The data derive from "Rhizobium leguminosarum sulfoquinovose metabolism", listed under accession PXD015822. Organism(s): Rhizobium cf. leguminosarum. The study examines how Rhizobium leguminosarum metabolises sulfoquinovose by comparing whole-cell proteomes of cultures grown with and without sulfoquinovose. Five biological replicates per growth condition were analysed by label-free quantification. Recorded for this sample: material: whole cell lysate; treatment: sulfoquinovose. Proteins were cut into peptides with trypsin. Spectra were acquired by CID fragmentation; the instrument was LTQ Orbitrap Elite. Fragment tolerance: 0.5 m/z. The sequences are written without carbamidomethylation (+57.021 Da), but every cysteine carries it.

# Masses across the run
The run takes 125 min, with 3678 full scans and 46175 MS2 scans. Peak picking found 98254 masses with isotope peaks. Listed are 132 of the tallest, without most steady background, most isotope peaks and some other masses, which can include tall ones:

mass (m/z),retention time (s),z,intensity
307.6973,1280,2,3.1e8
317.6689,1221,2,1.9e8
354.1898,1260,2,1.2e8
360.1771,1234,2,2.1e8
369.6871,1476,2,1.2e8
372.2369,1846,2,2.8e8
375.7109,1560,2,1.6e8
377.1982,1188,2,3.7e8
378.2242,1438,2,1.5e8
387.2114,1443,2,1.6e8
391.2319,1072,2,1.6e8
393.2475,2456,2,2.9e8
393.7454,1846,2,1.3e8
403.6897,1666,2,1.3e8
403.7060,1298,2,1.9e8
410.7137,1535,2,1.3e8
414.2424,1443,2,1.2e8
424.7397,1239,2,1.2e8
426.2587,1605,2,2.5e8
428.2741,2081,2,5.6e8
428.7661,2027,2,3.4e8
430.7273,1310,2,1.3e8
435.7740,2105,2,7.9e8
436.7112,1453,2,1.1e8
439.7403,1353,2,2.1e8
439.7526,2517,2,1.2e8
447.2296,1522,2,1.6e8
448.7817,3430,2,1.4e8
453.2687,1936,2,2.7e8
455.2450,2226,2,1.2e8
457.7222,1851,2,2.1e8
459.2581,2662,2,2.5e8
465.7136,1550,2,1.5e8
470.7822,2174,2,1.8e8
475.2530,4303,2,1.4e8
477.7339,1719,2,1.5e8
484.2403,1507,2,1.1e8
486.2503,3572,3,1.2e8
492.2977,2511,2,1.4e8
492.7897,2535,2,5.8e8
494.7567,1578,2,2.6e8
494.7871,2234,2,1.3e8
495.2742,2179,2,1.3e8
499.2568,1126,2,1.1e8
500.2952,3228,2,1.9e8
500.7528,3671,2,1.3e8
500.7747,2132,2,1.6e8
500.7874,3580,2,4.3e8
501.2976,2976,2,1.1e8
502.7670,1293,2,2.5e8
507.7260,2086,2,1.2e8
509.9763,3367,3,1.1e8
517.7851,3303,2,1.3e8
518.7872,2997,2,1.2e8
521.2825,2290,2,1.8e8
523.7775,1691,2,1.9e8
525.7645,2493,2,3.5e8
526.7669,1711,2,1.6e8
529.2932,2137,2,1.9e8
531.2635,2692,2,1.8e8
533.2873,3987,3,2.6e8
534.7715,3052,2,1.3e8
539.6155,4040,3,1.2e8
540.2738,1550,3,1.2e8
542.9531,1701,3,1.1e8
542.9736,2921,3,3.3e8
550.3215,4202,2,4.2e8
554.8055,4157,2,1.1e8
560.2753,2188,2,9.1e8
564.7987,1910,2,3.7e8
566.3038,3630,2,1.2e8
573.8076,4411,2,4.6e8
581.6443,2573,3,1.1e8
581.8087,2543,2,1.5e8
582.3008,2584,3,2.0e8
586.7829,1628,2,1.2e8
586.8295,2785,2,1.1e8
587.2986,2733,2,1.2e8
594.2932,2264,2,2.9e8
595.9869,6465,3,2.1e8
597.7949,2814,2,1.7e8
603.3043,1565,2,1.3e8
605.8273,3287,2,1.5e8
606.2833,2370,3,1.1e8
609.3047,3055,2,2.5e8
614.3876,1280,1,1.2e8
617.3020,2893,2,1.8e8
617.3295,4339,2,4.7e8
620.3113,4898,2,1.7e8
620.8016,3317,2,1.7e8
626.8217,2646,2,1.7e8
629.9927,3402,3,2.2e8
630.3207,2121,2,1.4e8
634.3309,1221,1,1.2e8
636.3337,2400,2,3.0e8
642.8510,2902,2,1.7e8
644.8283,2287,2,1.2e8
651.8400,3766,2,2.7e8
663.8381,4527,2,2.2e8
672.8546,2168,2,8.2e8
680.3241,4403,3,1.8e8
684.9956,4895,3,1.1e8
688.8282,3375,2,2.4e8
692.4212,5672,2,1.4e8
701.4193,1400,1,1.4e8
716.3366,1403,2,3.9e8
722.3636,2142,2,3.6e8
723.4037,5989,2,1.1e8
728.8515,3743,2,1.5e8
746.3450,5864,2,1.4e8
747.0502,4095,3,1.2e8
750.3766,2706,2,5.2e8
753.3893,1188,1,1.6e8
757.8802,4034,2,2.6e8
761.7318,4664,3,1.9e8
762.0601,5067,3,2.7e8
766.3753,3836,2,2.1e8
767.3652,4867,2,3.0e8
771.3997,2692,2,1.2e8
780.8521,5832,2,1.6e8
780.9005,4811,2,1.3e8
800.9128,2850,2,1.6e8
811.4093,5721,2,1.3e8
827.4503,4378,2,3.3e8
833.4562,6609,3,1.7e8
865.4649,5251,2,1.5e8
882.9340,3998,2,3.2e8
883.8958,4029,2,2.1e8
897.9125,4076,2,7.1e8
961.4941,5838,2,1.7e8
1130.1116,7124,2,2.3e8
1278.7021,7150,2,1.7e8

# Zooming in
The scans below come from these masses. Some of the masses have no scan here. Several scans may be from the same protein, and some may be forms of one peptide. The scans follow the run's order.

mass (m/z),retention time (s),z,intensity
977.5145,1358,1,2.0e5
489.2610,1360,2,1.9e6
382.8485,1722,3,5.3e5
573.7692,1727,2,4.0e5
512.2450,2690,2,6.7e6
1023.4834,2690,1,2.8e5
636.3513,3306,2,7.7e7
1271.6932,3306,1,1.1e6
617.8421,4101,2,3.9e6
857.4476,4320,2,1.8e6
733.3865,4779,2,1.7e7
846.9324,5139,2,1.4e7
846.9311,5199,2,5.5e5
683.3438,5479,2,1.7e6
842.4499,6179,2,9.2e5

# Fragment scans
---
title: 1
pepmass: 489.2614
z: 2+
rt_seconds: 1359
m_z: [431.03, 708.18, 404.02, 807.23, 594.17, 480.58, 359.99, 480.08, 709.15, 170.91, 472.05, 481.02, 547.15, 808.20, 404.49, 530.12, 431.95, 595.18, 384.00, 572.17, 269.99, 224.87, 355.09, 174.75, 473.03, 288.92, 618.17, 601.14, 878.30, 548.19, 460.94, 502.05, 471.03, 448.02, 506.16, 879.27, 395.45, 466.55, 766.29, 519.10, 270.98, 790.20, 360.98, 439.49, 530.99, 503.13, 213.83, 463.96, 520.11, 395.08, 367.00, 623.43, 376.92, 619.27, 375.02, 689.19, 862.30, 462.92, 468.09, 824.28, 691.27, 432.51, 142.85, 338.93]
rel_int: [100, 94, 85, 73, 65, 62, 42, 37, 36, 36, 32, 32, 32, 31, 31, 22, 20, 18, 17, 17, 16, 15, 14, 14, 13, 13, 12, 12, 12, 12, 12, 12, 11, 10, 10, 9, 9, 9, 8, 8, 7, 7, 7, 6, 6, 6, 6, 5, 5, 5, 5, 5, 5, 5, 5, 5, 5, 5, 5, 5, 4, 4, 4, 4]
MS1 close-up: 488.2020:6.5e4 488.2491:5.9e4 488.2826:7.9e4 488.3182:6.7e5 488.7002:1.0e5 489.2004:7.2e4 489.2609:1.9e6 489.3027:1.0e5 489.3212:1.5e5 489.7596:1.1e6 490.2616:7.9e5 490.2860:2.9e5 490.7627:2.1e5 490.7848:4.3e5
Assignments:
* 431.03 = y4
* 708.18 = y6
* 404.02 = y7^2
* 807.23 = y7
* 594.17 = y5
* 359.99 = y3
* 480.08 = p-18^2
* 709.15 = y6 13C
* 170.91 = b2
* 547.15 = b5
* 808.20 = y7 13C
* 530.12 = b5-17
* 431.95 = y4 13C
* 595.18 = y5 13C
* 384.00 = b4
* 269.99 = b3
* 288.92 = y2
* 618.17 = b6
* 601.14 = b6-17
* 878.30 = y8
* 548.19 = b5 13C
* 519.10 = a5
* 790.20 = y7-17
* 360.98 = y3 13C
* 439.49 = y8^2
* 530.99 = b5-17 13C
* 367.00 = b4-17
* 619.27 = b6 13C
* 689.19 = b7
* 142.85 = a2
Interpretation: VAVNYAANR (0.99)
Protein: SDR family oxidoreductase (GFL91_12745, A0A8I2GQ24, Rhizobium leguminosarum)

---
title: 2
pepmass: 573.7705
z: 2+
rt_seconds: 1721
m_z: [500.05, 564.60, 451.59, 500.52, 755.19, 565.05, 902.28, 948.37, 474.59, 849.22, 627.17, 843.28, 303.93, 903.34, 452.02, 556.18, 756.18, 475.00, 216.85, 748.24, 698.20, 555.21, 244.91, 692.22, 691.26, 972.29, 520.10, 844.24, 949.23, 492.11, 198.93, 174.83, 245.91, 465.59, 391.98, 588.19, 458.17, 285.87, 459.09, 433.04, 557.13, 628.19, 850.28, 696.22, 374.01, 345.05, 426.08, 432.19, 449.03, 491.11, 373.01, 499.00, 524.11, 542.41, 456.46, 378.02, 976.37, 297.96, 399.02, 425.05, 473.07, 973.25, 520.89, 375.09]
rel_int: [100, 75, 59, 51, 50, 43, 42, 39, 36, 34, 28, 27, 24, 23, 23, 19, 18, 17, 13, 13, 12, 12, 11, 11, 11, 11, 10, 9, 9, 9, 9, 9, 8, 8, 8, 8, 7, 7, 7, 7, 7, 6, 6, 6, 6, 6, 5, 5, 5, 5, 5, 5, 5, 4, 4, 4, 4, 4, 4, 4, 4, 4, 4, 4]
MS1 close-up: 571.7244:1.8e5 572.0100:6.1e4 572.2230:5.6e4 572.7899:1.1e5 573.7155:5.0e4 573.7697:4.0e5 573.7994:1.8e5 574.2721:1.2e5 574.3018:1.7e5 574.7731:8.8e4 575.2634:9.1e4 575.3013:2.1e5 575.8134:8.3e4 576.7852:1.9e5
Assignments:
* 500.05 = y9^2
* 564.60 = p-18^2
* 451.59 = y8^2
* 755.19 = y7
* 902.28 = y8
* 627.17 = y5
* 843.28 = b8
* 303.93 = y2
* 903.34 = y8 13C
* 756.18 = y7 13C
* 698.20 = y6
* 244.91 = b2
* 972.29 = b9
* 520.10 = b5
* 844.24 = b8 13C
* 492.11 = a5
* 391.98 = b3
* 433.04 = y3
* 628.19 = y5 13C
* 696.22 = b7-18
* 374.01 = b3-18
* 449.03 = b4
* 378.02 = y7^2
* 973.25 = b9 13C
Interpretation: FPFGAGHEER (0.99)
Protein: Pirin-like protein (CUJ84_Chr000638, A0A2K9YYG8, Rhizobium leguminosarum)

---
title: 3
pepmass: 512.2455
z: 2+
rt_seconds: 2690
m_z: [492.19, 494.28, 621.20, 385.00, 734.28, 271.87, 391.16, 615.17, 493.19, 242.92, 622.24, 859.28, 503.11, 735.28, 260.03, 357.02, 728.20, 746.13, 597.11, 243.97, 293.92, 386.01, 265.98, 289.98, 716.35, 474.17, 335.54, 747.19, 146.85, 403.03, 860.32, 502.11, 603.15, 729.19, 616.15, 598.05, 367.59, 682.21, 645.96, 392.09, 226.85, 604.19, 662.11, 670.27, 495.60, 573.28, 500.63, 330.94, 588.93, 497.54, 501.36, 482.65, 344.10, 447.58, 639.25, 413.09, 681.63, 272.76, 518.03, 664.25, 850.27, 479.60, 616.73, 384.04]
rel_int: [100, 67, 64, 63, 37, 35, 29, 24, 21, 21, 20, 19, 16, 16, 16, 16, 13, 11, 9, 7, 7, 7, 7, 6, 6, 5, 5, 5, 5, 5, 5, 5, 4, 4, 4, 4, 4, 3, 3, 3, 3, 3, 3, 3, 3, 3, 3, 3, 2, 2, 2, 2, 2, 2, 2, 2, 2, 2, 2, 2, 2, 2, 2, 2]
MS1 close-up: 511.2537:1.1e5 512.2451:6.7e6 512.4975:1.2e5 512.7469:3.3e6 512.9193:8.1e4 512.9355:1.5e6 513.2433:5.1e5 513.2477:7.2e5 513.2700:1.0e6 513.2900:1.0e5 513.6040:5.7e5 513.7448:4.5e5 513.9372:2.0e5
Assignments:
* 492.19 = y4
* 621.20 = y5
* 385.00 = b3-18
* 734.28 = y6
* 271.87 = b2-18
* 391.16 = y3
* 615.17 = b5-18
* 493.19 = y4 13C
* 622.24 = y5 13C
* 859.28 = b7-18
* 503.11 = p-18^2
* 735.28 = y6 13C
* 260.03 = y2
* 746.13 = b6-18
* 386.01 = b3-18 13C
* 289.98 = b2
* 716.35 = y6-18
* 474.17 = y4-18
* 747.19 = b6-18 13C
* 403.03 = b3
* 860.32 = b7-18 13C
* 603.15 = y5-18
* 616.15 = b5-18 13C
* 392.09 = y3 13C
Interpretation: ECLETMLK (0.99)
Protein: Complex I NDUFA9 subunit family protein (HLI17_08275, A0A7Y2W4K9, Rhizobium laguerreae)

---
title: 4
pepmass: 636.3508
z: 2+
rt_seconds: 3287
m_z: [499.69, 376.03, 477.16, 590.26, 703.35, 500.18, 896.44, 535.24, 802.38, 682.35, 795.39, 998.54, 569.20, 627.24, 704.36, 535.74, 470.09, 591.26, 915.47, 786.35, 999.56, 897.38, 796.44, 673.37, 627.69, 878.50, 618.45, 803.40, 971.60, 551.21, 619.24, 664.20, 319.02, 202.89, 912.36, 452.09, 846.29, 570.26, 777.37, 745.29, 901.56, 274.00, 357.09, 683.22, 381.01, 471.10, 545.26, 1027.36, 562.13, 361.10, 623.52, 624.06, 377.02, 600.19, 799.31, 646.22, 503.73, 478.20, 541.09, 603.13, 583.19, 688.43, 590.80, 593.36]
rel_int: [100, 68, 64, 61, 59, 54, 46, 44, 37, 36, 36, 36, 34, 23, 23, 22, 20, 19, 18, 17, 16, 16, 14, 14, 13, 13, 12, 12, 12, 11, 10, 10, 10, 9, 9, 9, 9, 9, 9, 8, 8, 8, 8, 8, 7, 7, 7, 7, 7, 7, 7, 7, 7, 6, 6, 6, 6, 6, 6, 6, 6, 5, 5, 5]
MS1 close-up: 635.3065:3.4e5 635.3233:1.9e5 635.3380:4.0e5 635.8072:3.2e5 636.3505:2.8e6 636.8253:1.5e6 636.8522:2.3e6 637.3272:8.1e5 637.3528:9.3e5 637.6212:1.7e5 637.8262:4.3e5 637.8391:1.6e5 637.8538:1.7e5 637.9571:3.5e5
Assignments:
* 499.69 = y10^2
* 376.03 = y4
* 477.16 = y5
* 590.26 = y6
* 703.35 = y7
* 896.44 = b9
* 535.24 = y11^2
* 802.38 = y8
* 682.35 = b7
* 795.39 = b8
* 998.54 = y10
* 569.20 = b6
* 627.24 = p-18^2
* 704.36 = y7 13C
* 470.09 = b5
* 999.56 = y10 13C
* 897.38 = b9 13C
* 796.44 = b8 13C
* 878.50 = b9-18
* 803.40 = y8 13C
* 551.21 = b6-18
* 664.20 = b7-18
* 319.02 = y3
* 202.89 = b2
* 452.09 = b5-18
* 570.26 = b6 13C
* 777.37 = b8-18
* 901.56 = y9
* 274.00 = b3
* 683.22 = b7 13C
* 471.10 = b5 13C
* 377.02 = y4 13C
* 478.20 = y5 13C
Interpretation: SDAPVVLITGGSR (0.99)
Protein: SDR family oxidoreductase (GFL91_12745, A0A8I2GQ24, Rhizobium leguminosarum)

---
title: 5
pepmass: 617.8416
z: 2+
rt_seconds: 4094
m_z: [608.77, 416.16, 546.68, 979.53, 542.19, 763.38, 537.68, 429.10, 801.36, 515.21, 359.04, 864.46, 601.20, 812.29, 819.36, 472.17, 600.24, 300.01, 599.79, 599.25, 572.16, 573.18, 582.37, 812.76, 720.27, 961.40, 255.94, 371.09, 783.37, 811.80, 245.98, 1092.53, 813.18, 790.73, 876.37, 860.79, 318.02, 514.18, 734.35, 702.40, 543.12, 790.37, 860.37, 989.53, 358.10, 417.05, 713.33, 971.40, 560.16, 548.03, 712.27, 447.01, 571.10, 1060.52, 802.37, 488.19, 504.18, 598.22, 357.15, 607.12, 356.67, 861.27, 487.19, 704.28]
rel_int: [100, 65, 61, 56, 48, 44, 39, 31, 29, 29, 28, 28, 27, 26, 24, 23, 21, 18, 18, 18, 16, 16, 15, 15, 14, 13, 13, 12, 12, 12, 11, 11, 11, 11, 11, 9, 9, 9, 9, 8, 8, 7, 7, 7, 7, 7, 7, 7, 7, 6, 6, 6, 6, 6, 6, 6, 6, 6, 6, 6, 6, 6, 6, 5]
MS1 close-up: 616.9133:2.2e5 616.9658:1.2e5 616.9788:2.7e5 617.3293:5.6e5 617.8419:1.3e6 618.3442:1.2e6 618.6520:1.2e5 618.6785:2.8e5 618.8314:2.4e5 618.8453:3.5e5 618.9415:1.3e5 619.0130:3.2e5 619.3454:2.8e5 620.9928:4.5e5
Assignments:
* 608.77 = p-18^2
* 416.16 = y4
* 546.68 = y10^2
* 979.53 = y9
* 763.38 = y7
* 801.36 = b8-18
* 515.21 = y5
* 359.04 = y3
* 864.46 = y8
* 601.20 = b6-18
* 819.36 = b8
* 472.17 = b5
* 599.25 = y6-17
* 582.37 = y11^2
* 720.27 = b7
* 961.40 = y9-18
* 371.09 = b4
* 245.98 = y2
* 1092.53 = y10
* 876.37 = b9
* 702.40 = b7-18
* 989.53 = b10
* 417.05 = y4 13C
* 971.40 = b10-18
* 1060.52 = b11
* 598.22 = y6-18
Interpretation: AAIDTFTVGLAR (0.99)
Protein: SDR family oxidoreductase (GFL91_12745, A0A8I2GQ24, Rhizobium leguminosarum)

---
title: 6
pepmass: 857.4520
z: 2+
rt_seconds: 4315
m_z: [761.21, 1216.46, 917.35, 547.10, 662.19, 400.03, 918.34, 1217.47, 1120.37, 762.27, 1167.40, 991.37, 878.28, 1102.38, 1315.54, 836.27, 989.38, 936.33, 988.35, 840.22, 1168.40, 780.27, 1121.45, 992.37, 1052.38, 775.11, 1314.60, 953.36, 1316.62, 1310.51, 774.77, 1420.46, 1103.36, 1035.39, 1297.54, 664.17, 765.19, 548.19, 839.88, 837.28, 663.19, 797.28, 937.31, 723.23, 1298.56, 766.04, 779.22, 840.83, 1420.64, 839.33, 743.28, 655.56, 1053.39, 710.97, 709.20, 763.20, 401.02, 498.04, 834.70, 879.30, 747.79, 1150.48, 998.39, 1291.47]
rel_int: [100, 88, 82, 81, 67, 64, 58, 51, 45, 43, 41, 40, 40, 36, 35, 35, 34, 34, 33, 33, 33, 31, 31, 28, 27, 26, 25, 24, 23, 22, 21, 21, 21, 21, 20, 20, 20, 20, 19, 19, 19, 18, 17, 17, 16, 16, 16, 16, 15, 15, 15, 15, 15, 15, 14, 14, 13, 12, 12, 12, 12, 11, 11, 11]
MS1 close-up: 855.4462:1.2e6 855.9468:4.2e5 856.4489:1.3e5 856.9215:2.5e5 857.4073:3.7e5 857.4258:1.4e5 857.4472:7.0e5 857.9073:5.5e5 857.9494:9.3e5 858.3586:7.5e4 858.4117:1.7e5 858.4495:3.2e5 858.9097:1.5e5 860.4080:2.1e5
Assignments:
* 761.21 = y6
* 1216.46 = y11
* 917.35 = y8
* 547.10 = y4
* 662.19 = y5
* 400.03 = y3
* 918.34 = y8 13C
* 1217.47 = y11 13C
* 762.27 = y6 13C
* 1167.40 = b12
* 1102.38 = y10
* 1315.54 = y12
* 836.27 = b9-18
* 936.33 = b10-17
* 988.35 = y9
* 1168.40 = b12 13C
* 1052.38 = b11
* 1314.60 = b13
* 953.36 = b10
* 1316.62 = y12 13C
* 1103.36 = y10 13C
* 1035.39 = b11-17
* 1297.54 = y12-18 or b13-17
* 548.19 = y4 13C
* 663.19 = y5 13C
* 797.28 = b8
* 937.31 = b10-17 13C
* 779.22 = b8-18
* 743.28 = y14^2 or y6-18
* 1053.39 = b11 13C
* 709.20 = b7-17
* 401.02 = y3 13C
* 498.04 = b5
* 1150.48 = b12-17
Interpretation: LDGLVNNAGVVDFPQR (0.99)
Protein: a variant or close relative of SDR family oxidoreductase (GFL91_12745, A0A8I2GQ24, Rhizobium leguminosarum)

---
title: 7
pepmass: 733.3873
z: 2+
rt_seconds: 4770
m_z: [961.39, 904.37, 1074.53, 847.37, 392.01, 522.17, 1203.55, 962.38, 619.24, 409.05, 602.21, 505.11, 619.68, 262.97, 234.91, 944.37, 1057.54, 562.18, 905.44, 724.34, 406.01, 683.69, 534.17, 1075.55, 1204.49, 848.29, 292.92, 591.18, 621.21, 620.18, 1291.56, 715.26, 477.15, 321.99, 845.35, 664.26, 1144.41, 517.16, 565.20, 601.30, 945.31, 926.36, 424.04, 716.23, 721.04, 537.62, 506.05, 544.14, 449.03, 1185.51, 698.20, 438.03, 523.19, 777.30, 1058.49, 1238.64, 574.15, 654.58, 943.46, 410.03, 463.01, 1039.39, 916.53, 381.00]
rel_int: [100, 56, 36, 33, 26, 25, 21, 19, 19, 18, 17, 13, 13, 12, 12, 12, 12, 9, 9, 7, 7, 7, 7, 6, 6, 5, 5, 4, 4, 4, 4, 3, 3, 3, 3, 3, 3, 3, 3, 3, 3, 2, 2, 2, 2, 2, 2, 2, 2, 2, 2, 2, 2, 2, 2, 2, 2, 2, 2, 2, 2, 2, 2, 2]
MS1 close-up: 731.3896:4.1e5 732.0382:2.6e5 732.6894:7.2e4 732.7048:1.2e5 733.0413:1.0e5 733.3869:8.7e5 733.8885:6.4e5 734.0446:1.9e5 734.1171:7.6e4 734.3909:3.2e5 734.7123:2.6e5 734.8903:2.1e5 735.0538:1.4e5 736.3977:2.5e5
Assignments:
* 961.39 = y9
* 904.37 = y8
* 1074.53 = y10
* 847.37 = y7
* 392.01 = b3
* 522.17 = y4
* 1203.55 = y11
* 962.38 = y9 13C
* 619.24 = b6
* 409.05 = y3
* 602.21 = y11^2 or b6-17
* 505.11 = b4
* 262.97 = b2
* 234.91 = a2
* 944.37 = b9
* 1057.54 = b10
* 562.18 = b5
* 905.44 = y8 13C
* 724.34 = p-18^2
* 683.69 = y12^2
* 534.17 = a5
* 1075.55 = y10 13C
* 1204.49 = y11 13C
* 848.29 = y7 13C
* 591.18 = a6
* 621.21 = y5
* 1291.56 = b12
* 477.15 = a4
* 321.99 = y2
* 845.35 = b8
* 1144.41 = b11
* 601.30 = b6-18
* 945.31 = b9 13C
* 926.36 = b9-18
* 716.23 = b7
* 537.62 = y10^2
* 506.05 = b4 13C
* 544.14 = b5-18
* 1185.51 = y11-18
* 698.20 = b7-18
* 523.19 = y4 13C
* 1058.49 = b10 13C
* 410.03 = y3 13C
Interpretation: VYELGGPEVLSFR (0.99)
Protein: Complex I NDUFA9 subunit family protein (HLI17_08275, A0A7Y2W4K9, Rhizobium laguerreae)

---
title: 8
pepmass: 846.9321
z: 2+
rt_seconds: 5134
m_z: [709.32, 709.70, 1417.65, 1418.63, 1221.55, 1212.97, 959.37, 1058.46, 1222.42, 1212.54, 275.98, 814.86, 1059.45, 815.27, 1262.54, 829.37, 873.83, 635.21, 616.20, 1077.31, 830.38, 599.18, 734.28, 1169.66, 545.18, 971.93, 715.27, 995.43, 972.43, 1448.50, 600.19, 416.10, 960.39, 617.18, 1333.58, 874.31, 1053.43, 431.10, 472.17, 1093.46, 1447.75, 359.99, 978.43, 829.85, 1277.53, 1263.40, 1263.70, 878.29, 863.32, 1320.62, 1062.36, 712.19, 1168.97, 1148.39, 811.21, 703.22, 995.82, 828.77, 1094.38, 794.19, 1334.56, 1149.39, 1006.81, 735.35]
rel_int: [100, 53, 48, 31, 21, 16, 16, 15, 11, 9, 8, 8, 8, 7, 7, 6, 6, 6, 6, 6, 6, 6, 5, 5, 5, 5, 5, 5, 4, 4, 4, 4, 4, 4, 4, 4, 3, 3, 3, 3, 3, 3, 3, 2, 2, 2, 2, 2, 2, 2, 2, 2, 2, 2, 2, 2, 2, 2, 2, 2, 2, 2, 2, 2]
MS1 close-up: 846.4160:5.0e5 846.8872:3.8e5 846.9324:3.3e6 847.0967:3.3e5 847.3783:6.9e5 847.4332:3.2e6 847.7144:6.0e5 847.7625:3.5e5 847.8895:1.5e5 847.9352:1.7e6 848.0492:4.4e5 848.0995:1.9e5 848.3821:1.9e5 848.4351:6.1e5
Assignments:
* 709.32 = y13^2
* 1417.65 = y13
* 1418.63 = y13 13C
* 1221.55 = y11
* 959.37 = y9
* 1058.46 = y10
* 1222.42 = y11 13C
* 275.98 = b2
* 635.21 = b5
* 616.20 = y6
* 1077.31 = b9
* 599.18 = y6-17
* 734.28 = b6
* 545.18 = y5
* 715.27 = y7
* 416.10 = y4
* 472.17 = b4
* 1447.75 = b13
* 978.43 = b8
* 1277.53 = b11
* 863.32 = b7
* 1320.62 = y12
* 1148.39 = b10
* 1149.39 = b10 13C
* 735.35 = b6 13C
Interpretation: FQPVYVEDVAEAVAR (0.99)
Protein: Complex I NDUFA9 subunit family protein (HLI17_08275, A0A7Y2W4K9, Rhizobium laguerreae)

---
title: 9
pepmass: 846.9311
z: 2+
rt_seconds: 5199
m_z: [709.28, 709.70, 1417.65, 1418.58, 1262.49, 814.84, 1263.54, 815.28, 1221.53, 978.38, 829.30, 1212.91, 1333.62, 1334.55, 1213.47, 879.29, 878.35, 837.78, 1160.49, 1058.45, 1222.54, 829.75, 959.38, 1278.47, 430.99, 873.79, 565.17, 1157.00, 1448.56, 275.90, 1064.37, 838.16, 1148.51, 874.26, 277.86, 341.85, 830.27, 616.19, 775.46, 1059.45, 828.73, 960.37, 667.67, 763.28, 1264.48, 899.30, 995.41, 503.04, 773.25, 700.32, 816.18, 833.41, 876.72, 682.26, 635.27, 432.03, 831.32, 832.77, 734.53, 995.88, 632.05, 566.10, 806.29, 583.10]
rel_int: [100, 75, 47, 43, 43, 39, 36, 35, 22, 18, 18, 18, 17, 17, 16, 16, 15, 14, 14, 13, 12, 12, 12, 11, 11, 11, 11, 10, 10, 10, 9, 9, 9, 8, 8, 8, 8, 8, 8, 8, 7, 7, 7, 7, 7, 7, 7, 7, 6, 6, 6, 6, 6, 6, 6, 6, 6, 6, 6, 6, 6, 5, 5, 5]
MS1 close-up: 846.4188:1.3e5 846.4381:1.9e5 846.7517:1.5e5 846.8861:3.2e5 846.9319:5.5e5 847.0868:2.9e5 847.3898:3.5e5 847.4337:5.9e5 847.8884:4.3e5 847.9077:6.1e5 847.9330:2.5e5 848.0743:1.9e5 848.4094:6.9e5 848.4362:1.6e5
The same precursor as scan 8. Shared peaks include scan 8's b8, b10, y6, y9, y10, y11, y13 and y13^2.
Assignments:
* 709.28 = y13^2
* 1417.65 = y13
* 1418.58 = y13 13C
* 1221.53 = y11
* 978.38 = b8
* 837.78 = p-18^2
* 1058.45 = y10
* 1222.54 = y11 13C
* 959.38 = y9
* 1148.51 = b10
* 616.19 = y6
* 773.25 = y14^2
* 700.32 = y13-18^2
* 635.27 = b5
Interpretation: FQPVYVEDVAEAVAR (0.99)
Protein: Complex I NDUFA9 subunit family protein (HLI17_08275, A0A7Y2W4K9, Rhizobium laguerreae)

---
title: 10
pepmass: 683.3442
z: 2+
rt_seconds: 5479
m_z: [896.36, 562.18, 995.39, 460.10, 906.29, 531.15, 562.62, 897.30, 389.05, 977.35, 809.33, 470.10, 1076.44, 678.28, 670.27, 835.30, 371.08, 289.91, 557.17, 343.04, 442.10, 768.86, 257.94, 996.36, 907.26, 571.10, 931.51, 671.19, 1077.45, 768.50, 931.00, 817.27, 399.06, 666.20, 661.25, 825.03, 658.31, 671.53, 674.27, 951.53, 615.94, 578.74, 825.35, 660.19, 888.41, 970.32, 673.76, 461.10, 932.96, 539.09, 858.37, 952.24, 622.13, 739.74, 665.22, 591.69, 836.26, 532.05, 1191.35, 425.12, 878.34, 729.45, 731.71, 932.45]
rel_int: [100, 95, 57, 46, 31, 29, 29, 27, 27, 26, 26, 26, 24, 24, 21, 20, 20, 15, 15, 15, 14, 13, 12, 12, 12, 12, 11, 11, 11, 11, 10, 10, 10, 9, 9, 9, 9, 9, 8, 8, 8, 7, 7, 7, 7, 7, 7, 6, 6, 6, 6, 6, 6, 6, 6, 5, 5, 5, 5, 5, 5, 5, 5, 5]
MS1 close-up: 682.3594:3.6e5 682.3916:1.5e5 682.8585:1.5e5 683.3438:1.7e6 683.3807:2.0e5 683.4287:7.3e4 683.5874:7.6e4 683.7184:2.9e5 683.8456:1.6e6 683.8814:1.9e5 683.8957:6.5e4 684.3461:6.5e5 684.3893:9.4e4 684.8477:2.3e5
Assignments:
* 896.36 = y8
* 995.39 = y9
* 460.10 = y4
* 906.29 = b9
* 531.15 = y5
* 897.30 = y8 13C
* 389.05 = y3
* 977.35 = b10
* 809.33 = y7
* 470.10 = b5
* 1076.44 = b11
* 678.28 = y6
* 670.27 = b7-18
* 835.30 = b8
* 371.08 = b4
* 289.91 = y2
* 557.17 = b6
* 343.04 = a4
* 442.10 = a5 or y4-18
* 257.94 = b3
* 996.36 = y9 13C
* 907.26 = b9 13C
* 671.19 = b7-18 13C
* 1077.45 = b11 13C
* 817.27 = b8-18
* 661.25 = y6-17
* 674.27 = p-18^2
* 888.41 = b9-18
* 461.10 = y4 13C
* 539.09 = b6-18
* 836.26 = b8 13C
* 532.05 = y5 13C
* 1191.35 = b12
Interpretation: AADIVSMFAAVDR (0.99)
Protein: SDR family oxidoreductase (GFL91_12745, A0A8I2GQ24, Rhizobium leguminosarum)

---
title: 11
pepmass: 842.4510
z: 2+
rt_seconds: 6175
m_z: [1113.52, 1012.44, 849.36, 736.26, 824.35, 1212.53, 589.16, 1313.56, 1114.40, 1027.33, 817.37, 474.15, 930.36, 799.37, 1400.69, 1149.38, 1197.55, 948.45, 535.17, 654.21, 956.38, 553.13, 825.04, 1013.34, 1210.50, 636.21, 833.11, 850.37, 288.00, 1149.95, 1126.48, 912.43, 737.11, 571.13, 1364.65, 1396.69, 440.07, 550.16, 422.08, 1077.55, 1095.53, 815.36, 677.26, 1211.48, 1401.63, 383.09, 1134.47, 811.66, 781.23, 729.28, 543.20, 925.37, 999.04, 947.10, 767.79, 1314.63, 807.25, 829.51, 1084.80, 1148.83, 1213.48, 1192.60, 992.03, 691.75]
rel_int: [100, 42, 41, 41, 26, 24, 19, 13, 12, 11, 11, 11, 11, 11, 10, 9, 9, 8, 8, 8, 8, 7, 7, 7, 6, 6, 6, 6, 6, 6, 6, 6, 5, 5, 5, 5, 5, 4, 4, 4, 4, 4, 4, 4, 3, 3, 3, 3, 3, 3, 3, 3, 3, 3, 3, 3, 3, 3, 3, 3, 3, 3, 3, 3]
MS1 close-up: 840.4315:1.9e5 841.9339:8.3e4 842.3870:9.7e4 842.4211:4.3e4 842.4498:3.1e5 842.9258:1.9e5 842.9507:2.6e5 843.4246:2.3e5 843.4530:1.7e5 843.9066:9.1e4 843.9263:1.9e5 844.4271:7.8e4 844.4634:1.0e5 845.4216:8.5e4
Assignments:
* 1113.52 = y9
* 1012.44 = y8
* 849.36 = y7
* 736.26 = y6
* 1212.53 = y10
* 589.16 = y5
* 1313.56 = y11
* 1114.40 = y9 13C
* 817.37 = b8-18
* 474.15 = y4
* 930.36 = b9-18
* 1400.69 = y12
* 948.45 = b9
* 654.21 = b7-18
* 1013.34 = y8 13C
* 1210.50 = b11
* 850.37 = y7 13C
* 288.00 = y2
* 737.11 = y6 13C
* 1396.69 = b13
* 1077.55 = b10-18
* 1211.48 = b11 13C
* 1401.63 = y12 13C
* 543.20 = a6
* 1314.63 = y11 13C
* 1213.48 = y10 13C
* 1192.60 = b11-18
Interpretation: IGLSTVTYLFDGEIR (0.99)
Protein: Pirin-like protein (CUJ84_Chr000638, A0A2K9YYG8, Rhizobium leguminosarum)

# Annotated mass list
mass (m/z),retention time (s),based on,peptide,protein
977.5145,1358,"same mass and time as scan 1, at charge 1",VAVNYAANR,SDR family oxidoreductase (A0A8I2GQ24)
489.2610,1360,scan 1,VAVNYAANR,SDR family oxidoreductase (A0A8I2GQ24)
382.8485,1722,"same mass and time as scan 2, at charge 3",FPFGAGHEER,Pirin-like protein (A0A2K9YYG8)
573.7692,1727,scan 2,FPFGAGHEER,Pirin-like protein (A0A2K9YYG8)
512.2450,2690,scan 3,ECLETMLK,Complex I NDUFA9 subunit family protein (A0A7Y2W4K9)
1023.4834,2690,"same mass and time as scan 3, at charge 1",ECLETMLK,Complex I NDUFA9 subunit family protein (A0A7Y2W4K9)
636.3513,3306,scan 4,SDAPVVLITGGSR,SDR family oxidoreductase (A0A8I2GQ24)
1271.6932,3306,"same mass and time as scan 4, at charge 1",SDAPVVLITGGSR,SDR family oxidoreductase (A0A8I2GQ24)
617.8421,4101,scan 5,AAIDTFTVGLAR,SDR family oxidoreductase (A0A8I2GQ24)
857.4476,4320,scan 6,LDGLVNNAGVVDFPQR,a variant or close relative of SDR family oxidoreductase (A0A8I2GQ24)
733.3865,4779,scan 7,VYELGGPEVLSFR,Complex I NDUFA9 subunit family protein (A0A7Y2W4K9)
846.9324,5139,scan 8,FQPVYVEDVAEAVAR,Complex I NDUFA9 subunit family protein (A0A7Y2W4K9)
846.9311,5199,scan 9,FQPVYVEDVAEAVAR,Complex I NDUFA9 subunit family protein (A0A7Y2W4K9)
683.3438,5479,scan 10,AADIVSMFAAVDR,SDR family oxidoreductase (A0A8I2GQ24)
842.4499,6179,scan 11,IGLSTVTYLFDGEIR,Pirin-like protein (A0A2K9YYG8)

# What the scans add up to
- Scans 1, 4, 5, 6 and 10: 5 peptides of SDR family oxidoreductase (GFL91_12745, A0A8I2GQ24, Rhizobium leguminosarum) or of its close relatives.
- Scans 2 and 11: 2 peptides of Pirin-like protein (CUJ84_Chr000638, A0A2K9YYG8, Rhizobium leguminosarum). These scans cover residues 76-90 and 203-212 of its 307 residues.
- Scans 3, 7, 8 and 9: 3 peptides of Complex I NDUFA9 subunit family protein (HLI17_08275, A0A7Y2W4K9, Rhizobium laguerreae). These scans cover residues 189-203 and 214-234 of its 326 residues.